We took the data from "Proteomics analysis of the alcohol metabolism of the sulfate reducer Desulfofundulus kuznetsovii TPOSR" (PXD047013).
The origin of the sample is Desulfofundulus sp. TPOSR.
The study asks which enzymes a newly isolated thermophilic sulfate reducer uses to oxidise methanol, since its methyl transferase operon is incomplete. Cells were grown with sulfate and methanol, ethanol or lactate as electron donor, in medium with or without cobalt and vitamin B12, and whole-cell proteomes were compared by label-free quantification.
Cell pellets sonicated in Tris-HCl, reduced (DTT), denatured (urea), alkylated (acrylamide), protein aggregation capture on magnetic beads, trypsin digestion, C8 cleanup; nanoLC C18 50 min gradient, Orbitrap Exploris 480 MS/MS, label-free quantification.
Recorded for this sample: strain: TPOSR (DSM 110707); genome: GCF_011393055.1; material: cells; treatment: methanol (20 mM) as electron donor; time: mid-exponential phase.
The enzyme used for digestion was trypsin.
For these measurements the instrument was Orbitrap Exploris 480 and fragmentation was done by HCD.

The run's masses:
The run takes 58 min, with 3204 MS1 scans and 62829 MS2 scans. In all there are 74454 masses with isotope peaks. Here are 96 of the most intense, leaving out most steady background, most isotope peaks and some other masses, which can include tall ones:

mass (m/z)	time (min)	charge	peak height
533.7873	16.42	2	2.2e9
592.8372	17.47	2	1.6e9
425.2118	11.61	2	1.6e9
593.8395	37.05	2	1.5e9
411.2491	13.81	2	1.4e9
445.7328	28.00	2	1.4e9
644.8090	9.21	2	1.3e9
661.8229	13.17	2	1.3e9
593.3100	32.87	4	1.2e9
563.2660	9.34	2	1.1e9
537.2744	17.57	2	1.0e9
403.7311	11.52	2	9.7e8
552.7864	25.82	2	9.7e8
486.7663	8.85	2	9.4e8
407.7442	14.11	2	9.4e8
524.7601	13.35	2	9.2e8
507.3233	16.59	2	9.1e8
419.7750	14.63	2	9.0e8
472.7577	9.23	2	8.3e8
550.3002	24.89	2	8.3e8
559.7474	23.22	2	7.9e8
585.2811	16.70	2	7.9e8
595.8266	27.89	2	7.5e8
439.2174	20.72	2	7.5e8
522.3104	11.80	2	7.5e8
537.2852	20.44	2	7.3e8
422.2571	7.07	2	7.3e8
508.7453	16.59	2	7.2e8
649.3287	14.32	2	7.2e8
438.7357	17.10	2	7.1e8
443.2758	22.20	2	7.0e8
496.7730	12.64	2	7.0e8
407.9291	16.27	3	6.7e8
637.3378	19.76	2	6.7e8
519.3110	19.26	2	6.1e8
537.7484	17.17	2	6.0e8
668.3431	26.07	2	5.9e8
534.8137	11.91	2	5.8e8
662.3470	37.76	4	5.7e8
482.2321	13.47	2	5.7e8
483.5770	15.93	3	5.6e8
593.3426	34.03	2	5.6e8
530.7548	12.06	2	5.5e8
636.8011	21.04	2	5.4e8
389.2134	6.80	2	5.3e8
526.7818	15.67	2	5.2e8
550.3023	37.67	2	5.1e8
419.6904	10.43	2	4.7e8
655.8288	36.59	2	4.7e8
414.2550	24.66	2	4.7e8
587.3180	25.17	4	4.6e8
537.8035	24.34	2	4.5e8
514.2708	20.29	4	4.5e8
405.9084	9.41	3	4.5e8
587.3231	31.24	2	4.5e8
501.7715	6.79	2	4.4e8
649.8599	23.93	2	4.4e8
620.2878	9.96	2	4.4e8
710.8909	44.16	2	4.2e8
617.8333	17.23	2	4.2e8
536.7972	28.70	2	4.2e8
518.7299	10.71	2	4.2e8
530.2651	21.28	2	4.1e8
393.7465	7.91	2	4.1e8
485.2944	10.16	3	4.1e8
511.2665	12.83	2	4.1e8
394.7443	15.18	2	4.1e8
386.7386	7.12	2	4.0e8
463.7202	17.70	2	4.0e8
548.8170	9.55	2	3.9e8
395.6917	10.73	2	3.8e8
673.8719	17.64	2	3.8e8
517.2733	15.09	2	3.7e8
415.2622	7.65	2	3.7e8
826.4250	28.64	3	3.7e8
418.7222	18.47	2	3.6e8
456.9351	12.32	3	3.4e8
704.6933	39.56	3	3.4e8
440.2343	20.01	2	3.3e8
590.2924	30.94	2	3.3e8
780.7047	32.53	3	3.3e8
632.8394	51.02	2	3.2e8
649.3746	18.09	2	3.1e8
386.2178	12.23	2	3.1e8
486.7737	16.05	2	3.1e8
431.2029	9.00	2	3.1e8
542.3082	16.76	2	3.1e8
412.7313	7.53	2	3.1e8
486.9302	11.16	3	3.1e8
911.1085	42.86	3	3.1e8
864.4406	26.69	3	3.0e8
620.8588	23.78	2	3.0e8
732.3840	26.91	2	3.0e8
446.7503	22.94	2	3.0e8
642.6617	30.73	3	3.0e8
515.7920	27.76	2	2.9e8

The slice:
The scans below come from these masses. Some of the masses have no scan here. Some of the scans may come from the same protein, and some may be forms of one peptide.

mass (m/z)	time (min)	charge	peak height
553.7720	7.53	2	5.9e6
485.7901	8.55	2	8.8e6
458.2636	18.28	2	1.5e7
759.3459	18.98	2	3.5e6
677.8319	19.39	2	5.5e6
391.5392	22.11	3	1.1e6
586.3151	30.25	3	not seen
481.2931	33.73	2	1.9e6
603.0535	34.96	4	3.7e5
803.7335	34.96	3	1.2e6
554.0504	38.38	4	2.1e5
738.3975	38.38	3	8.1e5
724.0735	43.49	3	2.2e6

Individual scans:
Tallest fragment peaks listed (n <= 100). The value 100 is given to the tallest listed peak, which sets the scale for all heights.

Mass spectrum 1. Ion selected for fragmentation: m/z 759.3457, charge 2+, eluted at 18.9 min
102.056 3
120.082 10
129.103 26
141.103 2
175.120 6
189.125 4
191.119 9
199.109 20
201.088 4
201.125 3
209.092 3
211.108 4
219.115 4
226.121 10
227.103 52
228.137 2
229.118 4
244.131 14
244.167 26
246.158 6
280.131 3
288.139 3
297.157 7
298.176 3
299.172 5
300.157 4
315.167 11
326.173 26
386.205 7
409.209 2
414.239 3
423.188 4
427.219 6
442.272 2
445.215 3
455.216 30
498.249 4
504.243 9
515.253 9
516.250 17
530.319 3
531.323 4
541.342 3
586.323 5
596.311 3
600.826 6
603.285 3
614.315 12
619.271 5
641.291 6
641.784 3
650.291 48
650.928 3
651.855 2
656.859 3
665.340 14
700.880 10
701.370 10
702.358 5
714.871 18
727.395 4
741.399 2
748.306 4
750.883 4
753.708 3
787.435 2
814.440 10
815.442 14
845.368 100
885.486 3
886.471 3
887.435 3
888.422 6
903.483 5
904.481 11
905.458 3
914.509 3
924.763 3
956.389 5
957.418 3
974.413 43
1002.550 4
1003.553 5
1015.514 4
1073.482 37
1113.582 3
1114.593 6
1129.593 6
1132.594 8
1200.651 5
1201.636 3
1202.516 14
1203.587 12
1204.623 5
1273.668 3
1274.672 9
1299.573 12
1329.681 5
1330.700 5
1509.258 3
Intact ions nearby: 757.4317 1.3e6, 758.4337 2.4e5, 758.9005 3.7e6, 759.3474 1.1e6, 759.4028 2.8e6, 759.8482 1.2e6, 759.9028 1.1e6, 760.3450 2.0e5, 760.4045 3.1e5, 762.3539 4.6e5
Fragment assignments:
y1+ +R: 175.12
y2+ +A: 246.16
y4+ +EE: 504.24
y5+ +D: 619.27
y6+ +E: 748.31
y7+ +P: 845.37
y7++: 423.19
y8+ +E: 974.41
y9+ +V: 1073.48
y10+ +E: 1202.52
y11+ +P: 1299.57
y11++: 650.29
b2+ +FA: 219.12
b4+ +PE: 445.22
y8-H2O+: 956.39
y11-H2O++: 641.29
y11-NH3++: 641.78
a2+: 191.12
internal PEV: 326.17
internal PEVE: 455.22
imm(E): 102.06
imm(F): 120.08
Leading candidate: FAPEVEPEDEEAR 0.99

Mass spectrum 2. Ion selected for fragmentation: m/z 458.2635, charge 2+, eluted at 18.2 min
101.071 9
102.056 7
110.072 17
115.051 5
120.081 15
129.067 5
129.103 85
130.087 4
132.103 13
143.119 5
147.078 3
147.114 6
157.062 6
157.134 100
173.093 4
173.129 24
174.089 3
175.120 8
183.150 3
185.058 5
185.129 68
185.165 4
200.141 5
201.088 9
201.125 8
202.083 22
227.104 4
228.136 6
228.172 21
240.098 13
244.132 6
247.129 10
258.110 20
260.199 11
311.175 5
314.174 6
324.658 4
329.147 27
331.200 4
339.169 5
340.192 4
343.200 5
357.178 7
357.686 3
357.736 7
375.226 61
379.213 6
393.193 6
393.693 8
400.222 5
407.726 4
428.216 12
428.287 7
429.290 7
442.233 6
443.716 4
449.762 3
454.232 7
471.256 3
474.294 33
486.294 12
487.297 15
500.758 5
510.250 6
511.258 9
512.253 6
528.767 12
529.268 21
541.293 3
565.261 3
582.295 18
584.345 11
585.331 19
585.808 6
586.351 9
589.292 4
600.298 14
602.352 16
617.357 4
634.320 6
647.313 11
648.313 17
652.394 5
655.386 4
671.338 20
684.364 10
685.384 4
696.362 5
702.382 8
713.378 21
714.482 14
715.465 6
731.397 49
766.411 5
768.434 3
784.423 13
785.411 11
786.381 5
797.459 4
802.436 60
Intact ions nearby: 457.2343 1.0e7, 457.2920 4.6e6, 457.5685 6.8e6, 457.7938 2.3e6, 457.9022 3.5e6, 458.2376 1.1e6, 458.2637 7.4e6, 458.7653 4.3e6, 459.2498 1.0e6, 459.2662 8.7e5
Fragment assignments:
y1+ +L: 132.10
y2+ +D: 247.13
y3+ +K: 375.23
y4+ +V: 474.29
y5+ +Q: 602.35
y6+ +E: 731.40
y7+ +A: 802.44
b2+ +LA: 185.13
b3+ +E: 314.17
b4+ +Q: 442.23
b5+ +V: 541.29
b7+ +KD: 784.42
y5-H2O+: 584.35
y5-NH3+: 585.33
y6-H2O+: 713.38
y6-NH3++: 357.69
y7-NH3+: 785.41
b7-H2O+: 766.41
a2+: 157.13
internal AE-CO: 173.09
internal QV-CO: 200.14
internal AE: 201.09
internal QV: 228.14
internal VK: 228.17
internal EQ-H2O: 240.10
internal KD: 244.13
internal EQ: 258.11
internal AEQ: 329.15
internal EQV-H2O: 339.17
internal VKD: 343.20
internal EQV: 357.18
internal AEQV: 428.22
internal QVKD: 471.26
imm(Q): 101.07
imm(E): 102.06
Leading candidate: LAEQVKDL 0.99

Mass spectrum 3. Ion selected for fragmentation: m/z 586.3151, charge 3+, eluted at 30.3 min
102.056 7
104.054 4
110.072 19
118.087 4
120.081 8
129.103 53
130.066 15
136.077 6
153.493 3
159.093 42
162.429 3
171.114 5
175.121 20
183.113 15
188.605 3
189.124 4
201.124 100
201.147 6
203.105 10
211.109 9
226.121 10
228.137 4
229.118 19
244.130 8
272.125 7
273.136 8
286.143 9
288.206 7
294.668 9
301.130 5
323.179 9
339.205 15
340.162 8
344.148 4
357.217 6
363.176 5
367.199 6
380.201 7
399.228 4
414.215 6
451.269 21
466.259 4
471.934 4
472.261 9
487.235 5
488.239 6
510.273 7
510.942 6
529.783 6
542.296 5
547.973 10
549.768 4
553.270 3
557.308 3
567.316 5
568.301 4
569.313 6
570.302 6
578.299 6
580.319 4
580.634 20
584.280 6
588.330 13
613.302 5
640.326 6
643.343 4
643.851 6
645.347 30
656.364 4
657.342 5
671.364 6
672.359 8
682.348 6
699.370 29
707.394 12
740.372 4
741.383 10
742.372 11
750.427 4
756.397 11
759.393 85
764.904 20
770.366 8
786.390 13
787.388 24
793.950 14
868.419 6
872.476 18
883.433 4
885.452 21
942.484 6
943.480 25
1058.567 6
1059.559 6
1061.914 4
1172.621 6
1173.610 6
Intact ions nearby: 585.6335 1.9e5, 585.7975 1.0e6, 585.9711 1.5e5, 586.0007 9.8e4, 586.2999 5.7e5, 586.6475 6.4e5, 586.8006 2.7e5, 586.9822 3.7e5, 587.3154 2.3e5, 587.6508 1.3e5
Fragment assignments:
y1+ +R: 175.12
y2+ +I: 288.21
y3+ +Y: 451.27
y4+ +H: 588.33
y4++: 294.67
y5+ +G: 645.35
y5++: 323.18
y6+ +N: 759.39
y6++: 380.20
y7+ +L: 872.48
y8+ +W: 1058.57
y8++: 529.78
y10++ +LN: 643.34
y11++ +K: 707.39
y11+++: 471.93
y12++ +D: 764.90
y12+++: 510.27
y13+++ +L: 547.97
b2+ +DL: 229.12
b3+ +D: 344.15
b6+ +KLN: 699.37
b7+ +W: 885.45
y6-NH3+: 742.37
y12-NH3++: 756.40
b2-H2O+: 211.11
b5-H2O+: 567.32
b5-NH3+: 568.30
b6-NH3+: 682.35
b7-NH3+: 868.42
a2+: 201.12
p-NH3+++: 580.63
internal LN: 228.14
internal DK: 244.13
internal NW-CO: 273.14
internal NW: 301.13
internal LDK: 357.22
internal LNW: 414.22
imm(H): 110.07
imm(Y): 136.08
imm(W): 159.09
y10++ iso1: 643.85
Leading candidate: DLDKLNWLNGHYIR 0.99

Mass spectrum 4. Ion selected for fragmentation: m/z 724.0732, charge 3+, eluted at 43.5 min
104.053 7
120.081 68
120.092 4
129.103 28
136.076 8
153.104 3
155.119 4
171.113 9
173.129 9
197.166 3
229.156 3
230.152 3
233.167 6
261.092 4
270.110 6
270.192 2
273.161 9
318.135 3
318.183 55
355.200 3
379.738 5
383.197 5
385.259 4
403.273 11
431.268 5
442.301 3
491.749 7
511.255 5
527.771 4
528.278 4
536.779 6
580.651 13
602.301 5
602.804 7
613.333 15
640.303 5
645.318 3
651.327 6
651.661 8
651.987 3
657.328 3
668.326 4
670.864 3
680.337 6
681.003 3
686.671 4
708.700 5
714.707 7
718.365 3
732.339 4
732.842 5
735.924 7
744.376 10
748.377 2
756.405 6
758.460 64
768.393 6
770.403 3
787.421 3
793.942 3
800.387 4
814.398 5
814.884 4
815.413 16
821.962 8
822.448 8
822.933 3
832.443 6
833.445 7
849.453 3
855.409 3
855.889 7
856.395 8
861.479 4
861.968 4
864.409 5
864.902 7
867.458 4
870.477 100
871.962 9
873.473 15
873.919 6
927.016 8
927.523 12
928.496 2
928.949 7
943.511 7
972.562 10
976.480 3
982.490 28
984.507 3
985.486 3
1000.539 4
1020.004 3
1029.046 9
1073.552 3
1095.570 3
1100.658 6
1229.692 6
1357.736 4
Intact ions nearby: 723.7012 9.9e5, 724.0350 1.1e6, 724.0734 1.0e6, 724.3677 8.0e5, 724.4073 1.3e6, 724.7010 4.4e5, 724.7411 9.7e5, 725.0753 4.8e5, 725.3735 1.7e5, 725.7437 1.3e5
Fragment assignments:
y2+ +PL: 229.16
y3+ +R: 385.26
y6+ +PYL: 758.46
y6++: 379.74
y7+ +D: 873.47
y8+ +V: 972.56
y9+ +K: 1100.66
y10+ +E: 1229.69
y11+ +Q: 1357.74
y12++ +L: 735.92
y14++ +GD: 821.96
y15++ +P: 870.48
y16++ +L: 927.02
y17++ +F: 1000.54
y18++ +G: 1029.05
b2+ +LG: 171.11
b3+ +F: 318.18
b4+ +L: 431.27
y11-NH3++: 670.86
y15-H2O++: 861.48
y15-NH3++: 861.97
b2-H2O+: 153.10
a4+: 403.27
internal PGD: 270.11
internal LR: 270.19
internal LPGD: 383.20
internal PGDLQ: 511.26
imm(F): 120.08
imm(Y): 136.08
y16++ iso1: 927.52
Leading candidate: LGFLPGDLQEKVDPYLRPL 0.99

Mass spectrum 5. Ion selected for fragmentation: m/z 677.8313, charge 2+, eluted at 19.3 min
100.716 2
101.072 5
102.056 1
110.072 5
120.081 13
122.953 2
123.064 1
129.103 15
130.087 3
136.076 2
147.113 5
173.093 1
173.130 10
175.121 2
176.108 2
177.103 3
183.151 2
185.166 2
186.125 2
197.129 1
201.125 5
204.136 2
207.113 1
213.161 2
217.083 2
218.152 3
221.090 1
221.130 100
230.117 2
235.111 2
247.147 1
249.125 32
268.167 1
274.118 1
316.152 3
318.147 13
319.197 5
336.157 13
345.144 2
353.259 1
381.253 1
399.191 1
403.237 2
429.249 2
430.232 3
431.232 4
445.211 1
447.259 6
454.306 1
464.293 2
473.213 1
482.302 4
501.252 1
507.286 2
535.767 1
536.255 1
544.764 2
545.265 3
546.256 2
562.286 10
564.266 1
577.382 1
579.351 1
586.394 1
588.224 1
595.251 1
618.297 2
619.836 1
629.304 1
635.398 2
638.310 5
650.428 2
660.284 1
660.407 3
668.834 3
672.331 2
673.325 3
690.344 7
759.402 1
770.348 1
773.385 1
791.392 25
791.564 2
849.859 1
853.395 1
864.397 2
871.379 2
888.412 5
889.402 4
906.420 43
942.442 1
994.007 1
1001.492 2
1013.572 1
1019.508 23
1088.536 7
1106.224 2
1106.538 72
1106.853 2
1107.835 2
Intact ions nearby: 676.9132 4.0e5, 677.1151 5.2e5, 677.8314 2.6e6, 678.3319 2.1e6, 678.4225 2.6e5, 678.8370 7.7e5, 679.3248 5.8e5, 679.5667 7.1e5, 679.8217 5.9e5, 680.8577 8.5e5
Fragment assignments:
y1+ +K: 147.11
y2+ +A: 218.15
y3+ +T: 319.20
y4+ +Q: 447.26
y5+ +D: 562.29
y6+ +Q: 690.34
y7+ +T: 791.39
y8+ +D: 906.42
y9+ +L: 1019.51
y10+ +S: 1106.54
b2+ +TF: 249.13
b3+ +S: 336.16
b5+ +LD: 564.27
y1-H2O+: 129.10
y1-NH3+: 130.09
y2-NH3+: 201.13
y4-H2O+: 429.25
y4-NH3+: 430.23
y6-H2O+: 672.33
y7-H2O+: 773.39
y8-H2O+: 888.41
y9-H2O+: 1001.49
y9-H2O++: 501.25
y10-H2O+: 1088.54
y10-H2O++: 544.76
y11-H2O++: 618.30
b3-H2O+: 318.15
b4-H2O+: 431.23
b5-H2O+: 546.26
a2+: 221.13
internal TA: 173.09
internal FS-CO: 207.11
internal DT: 217.08
internal TQ: 230.12
internal FS: 235.11
internal SLD: 316.15
internal DTQ: 345.14
imm(Q): 101.07
imm(F): 120.08
Leading candidate: TFSLDTQDQTAK 0.99

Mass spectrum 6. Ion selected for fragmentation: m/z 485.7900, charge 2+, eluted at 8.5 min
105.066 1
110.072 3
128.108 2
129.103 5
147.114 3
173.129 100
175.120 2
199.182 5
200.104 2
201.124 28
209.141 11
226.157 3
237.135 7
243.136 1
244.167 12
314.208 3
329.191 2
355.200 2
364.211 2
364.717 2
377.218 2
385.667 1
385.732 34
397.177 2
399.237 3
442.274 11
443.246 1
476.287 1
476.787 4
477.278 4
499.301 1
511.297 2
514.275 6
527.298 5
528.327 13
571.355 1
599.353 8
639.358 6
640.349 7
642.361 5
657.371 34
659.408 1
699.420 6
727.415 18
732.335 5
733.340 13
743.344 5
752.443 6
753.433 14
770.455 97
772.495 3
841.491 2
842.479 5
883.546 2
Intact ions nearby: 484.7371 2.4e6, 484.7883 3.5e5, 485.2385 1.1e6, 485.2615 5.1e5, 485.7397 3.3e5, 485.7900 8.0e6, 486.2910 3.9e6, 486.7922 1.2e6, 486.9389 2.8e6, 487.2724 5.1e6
Fragment assignments:
y1+ +K: 147.11
y2+ +P: 244.17
y4+ +RQ: 528.33
y5+ +E: 657.37
y5++: 329.19
y6+ +I: 770.46
y6++: 385.73
y7+ +I: 883.55
y7++: 442.27
b2+ +SI: 201.12
b3+ +I: 314.21
b5+ +ER: 599.35
b6+ +Q: 727.42
b6++: 364.21
y1-H2O+: 129.10
y2-H2O+: 226.16
y3-NH3+: 355.20
y4-NH3+: 511.30
y5-H2O+: 639.36
y5-NH3+: 640.35
y6-H2O+: 752.44
y6-NH3+: 753.43
y6-NH3++: 377.22
a2+: 173.13
a5+: 571.36
a6+: 699.42
p-H2O++: 476.79
p-NH3++: 477.28
internal IE: 243.14
internal IER: 399.24
internal IERQ: 527.30
Leading candidate: SIIERQPK 0.99

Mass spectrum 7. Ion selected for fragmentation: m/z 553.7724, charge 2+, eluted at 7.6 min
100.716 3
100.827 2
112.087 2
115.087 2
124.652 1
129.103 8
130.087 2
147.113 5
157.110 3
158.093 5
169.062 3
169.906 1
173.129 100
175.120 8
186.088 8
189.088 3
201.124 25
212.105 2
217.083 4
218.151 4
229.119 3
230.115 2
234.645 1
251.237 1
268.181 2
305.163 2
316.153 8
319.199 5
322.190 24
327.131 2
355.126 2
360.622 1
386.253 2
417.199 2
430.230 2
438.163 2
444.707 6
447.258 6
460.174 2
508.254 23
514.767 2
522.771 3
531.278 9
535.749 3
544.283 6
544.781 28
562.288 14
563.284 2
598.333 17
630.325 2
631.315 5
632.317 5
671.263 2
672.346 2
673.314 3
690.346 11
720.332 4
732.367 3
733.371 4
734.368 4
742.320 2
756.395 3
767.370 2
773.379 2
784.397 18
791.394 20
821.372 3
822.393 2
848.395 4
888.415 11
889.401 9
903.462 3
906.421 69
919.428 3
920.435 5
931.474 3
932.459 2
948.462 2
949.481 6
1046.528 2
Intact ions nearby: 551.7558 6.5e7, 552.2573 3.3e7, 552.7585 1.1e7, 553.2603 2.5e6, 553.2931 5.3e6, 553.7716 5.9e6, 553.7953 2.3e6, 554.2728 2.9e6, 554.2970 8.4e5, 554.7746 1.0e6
Relative to scan 5, the neutral mass is about 248.12 Da lighter. Recurring here: scan 5's y1+, y2+, y3+, y4+, y5+, y6+, y7+ and y8+. Moved by the same mass: that scan's b5+ to 316.15 (b3+ here).
Fragment assignments:
y1+ +K: 147.11
y2+ +A: 218.15
y3+ +T: 319.20
y4+ +Q: 447.26
y5+ +D: 562.29
y6+ +Q: 690.35
y7+ +T: 791.39
y8+ +D: 906.42
b2+ +SL: 201.12
b3+ +D: 316.15
b4+ +T: 417.20
b8+: 889.40
y1-H2O+: 129.10
y1-NH3+: 130.09
y4-NH3+: 430.23
y6-NH3+: 673.31
y7-H2O+: 773.38
y8-H2O+: 888.42
y8-H2O++: 444.71
a2+: 173.13
internal DT-CO: 189.09
internal TQ-H2O: 212.11
internal DT: 217.08
internal LD: 229.12
internal TQ: 230.12
Leading candidate: SLDTQDQTAK 0.99

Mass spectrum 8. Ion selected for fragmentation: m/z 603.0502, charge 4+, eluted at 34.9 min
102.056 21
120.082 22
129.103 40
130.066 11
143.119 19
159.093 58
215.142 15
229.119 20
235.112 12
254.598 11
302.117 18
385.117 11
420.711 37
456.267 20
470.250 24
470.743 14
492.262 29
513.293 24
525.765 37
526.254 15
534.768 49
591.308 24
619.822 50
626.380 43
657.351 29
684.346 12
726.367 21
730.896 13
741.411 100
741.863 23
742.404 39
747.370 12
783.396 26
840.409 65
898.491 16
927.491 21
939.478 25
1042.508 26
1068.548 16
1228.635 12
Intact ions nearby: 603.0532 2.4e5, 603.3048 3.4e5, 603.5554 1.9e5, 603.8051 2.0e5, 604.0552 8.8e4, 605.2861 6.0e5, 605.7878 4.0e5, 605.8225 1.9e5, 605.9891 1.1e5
Fragment assignments:
y4+: 492.26
y6+ +PH: 726.37
y7+ +G: 783.40
y8+ +G: 840.41
y8++: 420.71
y9+ +V: 939.48
y9++: 470.25
y10+ +E: 1068.55
y10++: 534.77
y11++ +I: 591.31
y12++ +G: 619.82
y13++ +E: 684.35
y14++ +D: 741.86
b3+ +RWL: 456.27
b4+ +G: 513.29
b5+ +L: 626.38
b6+ +D: 741.41
b7+ +W: 927.49
b8+ +D: 1042.51
y10-H2O++: 525.77
y10-NH3++: 526.25
internal LD: 229.12
internal DW: 302.12
imm(E): 102.06
imm(W): 159.09
Leading candidate: RWLGLDWDEGIEVGGPHGPYR 0.99

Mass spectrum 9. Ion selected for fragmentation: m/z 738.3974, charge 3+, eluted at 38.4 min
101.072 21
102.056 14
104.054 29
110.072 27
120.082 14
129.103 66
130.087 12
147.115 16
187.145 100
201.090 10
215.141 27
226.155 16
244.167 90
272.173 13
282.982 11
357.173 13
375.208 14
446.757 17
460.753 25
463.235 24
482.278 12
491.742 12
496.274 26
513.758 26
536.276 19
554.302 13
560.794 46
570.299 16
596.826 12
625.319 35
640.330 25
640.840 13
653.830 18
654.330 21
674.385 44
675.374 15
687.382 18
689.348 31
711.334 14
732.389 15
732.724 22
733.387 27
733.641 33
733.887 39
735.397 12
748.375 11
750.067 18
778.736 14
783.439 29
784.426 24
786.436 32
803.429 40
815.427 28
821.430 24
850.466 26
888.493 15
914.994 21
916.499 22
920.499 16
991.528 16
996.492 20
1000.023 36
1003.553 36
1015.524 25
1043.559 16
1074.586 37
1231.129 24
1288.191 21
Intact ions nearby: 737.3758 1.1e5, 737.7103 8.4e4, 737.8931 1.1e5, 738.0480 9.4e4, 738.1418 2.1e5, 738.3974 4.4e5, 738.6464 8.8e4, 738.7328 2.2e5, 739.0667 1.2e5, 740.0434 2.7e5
Fragment assignments:
y1+ +K: 147.12
y7+: 674.39
y8+ +E: 803.43
y10+ +SL: 1003.55
y11+ +A: 1074.59
y19++: 1000.02
b2+ +TI: 215.14
b8++: 463.24
b9++ +T: 513.76
b10++ +L: 570.30
y1-H2O+: 129.10
y1-NH3+: 130.09
b12-H2O++: 640.33
a2+: 187.15
a3+: 244.17
p-H2O+++: 732.39
p-NH3+++: 732.72
imm(Q): 101.07
imm(E): 102.06
imm(M): 104.05
imm(H): 110.07
Leading candidate: TIGEKMHQTLASLESAAANLK 0.90

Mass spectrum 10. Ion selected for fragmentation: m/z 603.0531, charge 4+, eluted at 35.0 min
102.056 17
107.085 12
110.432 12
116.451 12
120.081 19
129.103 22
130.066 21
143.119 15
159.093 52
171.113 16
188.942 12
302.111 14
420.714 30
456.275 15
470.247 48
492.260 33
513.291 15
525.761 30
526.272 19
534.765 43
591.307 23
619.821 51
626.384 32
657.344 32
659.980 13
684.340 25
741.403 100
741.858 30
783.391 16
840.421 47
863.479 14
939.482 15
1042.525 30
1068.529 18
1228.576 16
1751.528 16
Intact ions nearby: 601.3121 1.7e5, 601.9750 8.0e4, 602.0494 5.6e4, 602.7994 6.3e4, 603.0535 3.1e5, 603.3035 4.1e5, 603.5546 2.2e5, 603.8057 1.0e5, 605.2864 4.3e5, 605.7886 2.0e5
The same precursor as scan 8 and at about the same time. Recurring here: scan 8's y9+, y9++, y10+, y10++, y11++, y12++, y13++ and y14++.
Fragment assignments:
y4+: 492.26
y7+ +GPH: 783.39
y8+ +G: 840.42
y8++: 420.71
y9+ +V: 939.48
y9++: 470.25
y10+ +E: 1068.53
y10++: 534.77
y11++ +I: 591.31
y12++ +G: 619.82
y13++ +E: 684.34
y14++ +D: 741.86
b3+ +RWL: 456.28
b4+ +G: 513.29
b5+ +L: 626.38
b6+ +D: 741.40
b8+ +WD: 1042.53
b10+ +EG: 1228.58
y10-H2O++: 525.76
internal LG-CO: 143.12
internal LG: 171.11
imm(E): 102.06
imm(W): 159.09
Leading candidate: RWLGLDWDEGIEVGGPHGPYR 0.99

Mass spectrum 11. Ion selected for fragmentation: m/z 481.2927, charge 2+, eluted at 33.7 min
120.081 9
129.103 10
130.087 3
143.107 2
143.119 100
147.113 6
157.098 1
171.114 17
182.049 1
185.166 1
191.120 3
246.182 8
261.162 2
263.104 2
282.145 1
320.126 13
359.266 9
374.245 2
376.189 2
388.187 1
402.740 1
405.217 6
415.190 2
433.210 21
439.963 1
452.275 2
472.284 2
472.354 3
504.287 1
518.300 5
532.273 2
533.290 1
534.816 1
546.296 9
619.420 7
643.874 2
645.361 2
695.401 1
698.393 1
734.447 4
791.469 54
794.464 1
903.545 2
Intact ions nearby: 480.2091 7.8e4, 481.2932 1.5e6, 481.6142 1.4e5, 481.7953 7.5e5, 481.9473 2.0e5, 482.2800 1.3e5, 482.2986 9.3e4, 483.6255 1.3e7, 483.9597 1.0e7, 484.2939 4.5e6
Fragment assignments:
y1+ +K: 147.11
y2+ +V: 246.18
y3+ +I: 359.27
y4+ +I: 472.35
y5+ +F: 619.42
y6+ +D: 734.45
y7+ +G: 791.47
b2+ +GI: 171.11
y1-H2O+: 129.10
y1-NH3+: 130.09
b7-H2O+: 698.39
a2+: 143.12
p-H2O++: 472.28
internal FI: 261.16
internal DF: 263.10
internal GDF: 320.13
internal FII: 374.25
internal DFI: 376.19
internal IGDF: 433.21
imm(F): 120.08
Leading candidate: GIGDFIIVK 0.99

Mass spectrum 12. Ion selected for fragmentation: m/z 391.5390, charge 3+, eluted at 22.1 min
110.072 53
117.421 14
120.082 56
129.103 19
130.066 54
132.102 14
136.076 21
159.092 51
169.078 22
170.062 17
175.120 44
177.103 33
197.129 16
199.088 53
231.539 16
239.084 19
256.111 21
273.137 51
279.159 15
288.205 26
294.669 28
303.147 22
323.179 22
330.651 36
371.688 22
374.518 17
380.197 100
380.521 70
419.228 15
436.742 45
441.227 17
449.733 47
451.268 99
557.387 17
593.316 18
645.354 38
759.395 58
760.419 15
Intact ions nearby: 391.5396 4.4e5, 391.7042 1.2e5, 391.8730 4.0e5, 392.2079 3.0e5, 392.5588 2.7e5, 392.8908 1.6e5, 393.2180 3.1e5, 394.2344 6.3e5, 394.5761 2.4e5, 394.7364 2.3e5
Relative to scan 3, the neutral mass is about 584.33 Da lighter. Recurring here: that scan's y1+, y2+, y3+, y4++, y5+, y5++, y6+ and y6++.
Fragment assignments:
y1+ +R: 175.12
y2+ +I: 288.21
y3+ +Y: 451.27
y4++ +H: 294.67
y5+ +G: 645.35
y5++: 323.18
y6+ +N: 759.40
y6++: 380.20
y7++ +L: 436.74
y6-NH3++: 371.69
a2+: 273.14
imm(H): 110.07
imm(Y): 136.08
imm(W): 159.09
Leading candidate: NWLNGHYIR 0.99

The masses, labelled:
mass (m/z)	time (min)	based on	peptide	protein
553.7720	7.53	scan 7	SLDTQDQTAK	DUF1657 domain-containing protein (A0A1M6J5K1)
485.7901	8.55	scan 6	SIIERQPK	infC
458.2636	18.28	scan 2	LAEQVKDL	infC
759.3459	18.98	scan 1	FAPEVEPEDEEAR	gltX
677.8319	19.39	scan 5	TFSLDTQDQTAK	DUF1657 domain-containing protein (A0A1M6J5K1)
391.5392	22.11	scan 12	NWLNGHYIR	gltX
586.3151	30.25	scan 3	DLDKLNWLNGHYIR	gltX
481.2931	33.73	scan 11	GIGDFIIVK	gltX
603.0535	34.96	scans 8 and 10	RWLGLDWDEGIEVGGPHGPYR	gltX
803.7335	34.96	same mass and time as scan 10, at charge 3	RWLGLDWDEGIEVGGPHGPYR	gltX
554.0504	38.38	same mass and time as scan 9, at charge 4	TIGEKMHQTLASLESAAANLK	DUF1657 domain-containing protein (A0A1M6J5K1)
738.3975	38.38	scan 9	TIGEKMHQTLASLESAAANLK	DUF1657 domain-containing protein (A0A1M6J5K1)
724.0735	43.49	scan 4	LGFLPGDLQEKVDPYLRPL	PhoH-like protein (A0A1M6A8M2)

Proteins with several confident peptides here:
- Scans 1, 3, 8, 10, 11 and 12: 5 peptides of Glutamate--tRNA ligase (gltX, A0A1M6G3F8, Desulfofundulus thermosubterraneus). These scans cover residues 63-83, 180-188, 314-327 and 385-397 of its 482 residues.
- Scans 2 and 6: 2 peptides of Translation initiation factor IF-3 (infC, A0A1M6F777, Desulfofundulus thermosubterraneus). These scans cover residues 154-169 of its 204 residues.
- Scans 5, 7 and 9: 3 peptides of DUF1657 domain-containing protein (SAMN02745219_02515, A0A1M6J5K1, Desulfofundulus thermosubterraneus). These scans cover residues 2-34 of its 75 residues.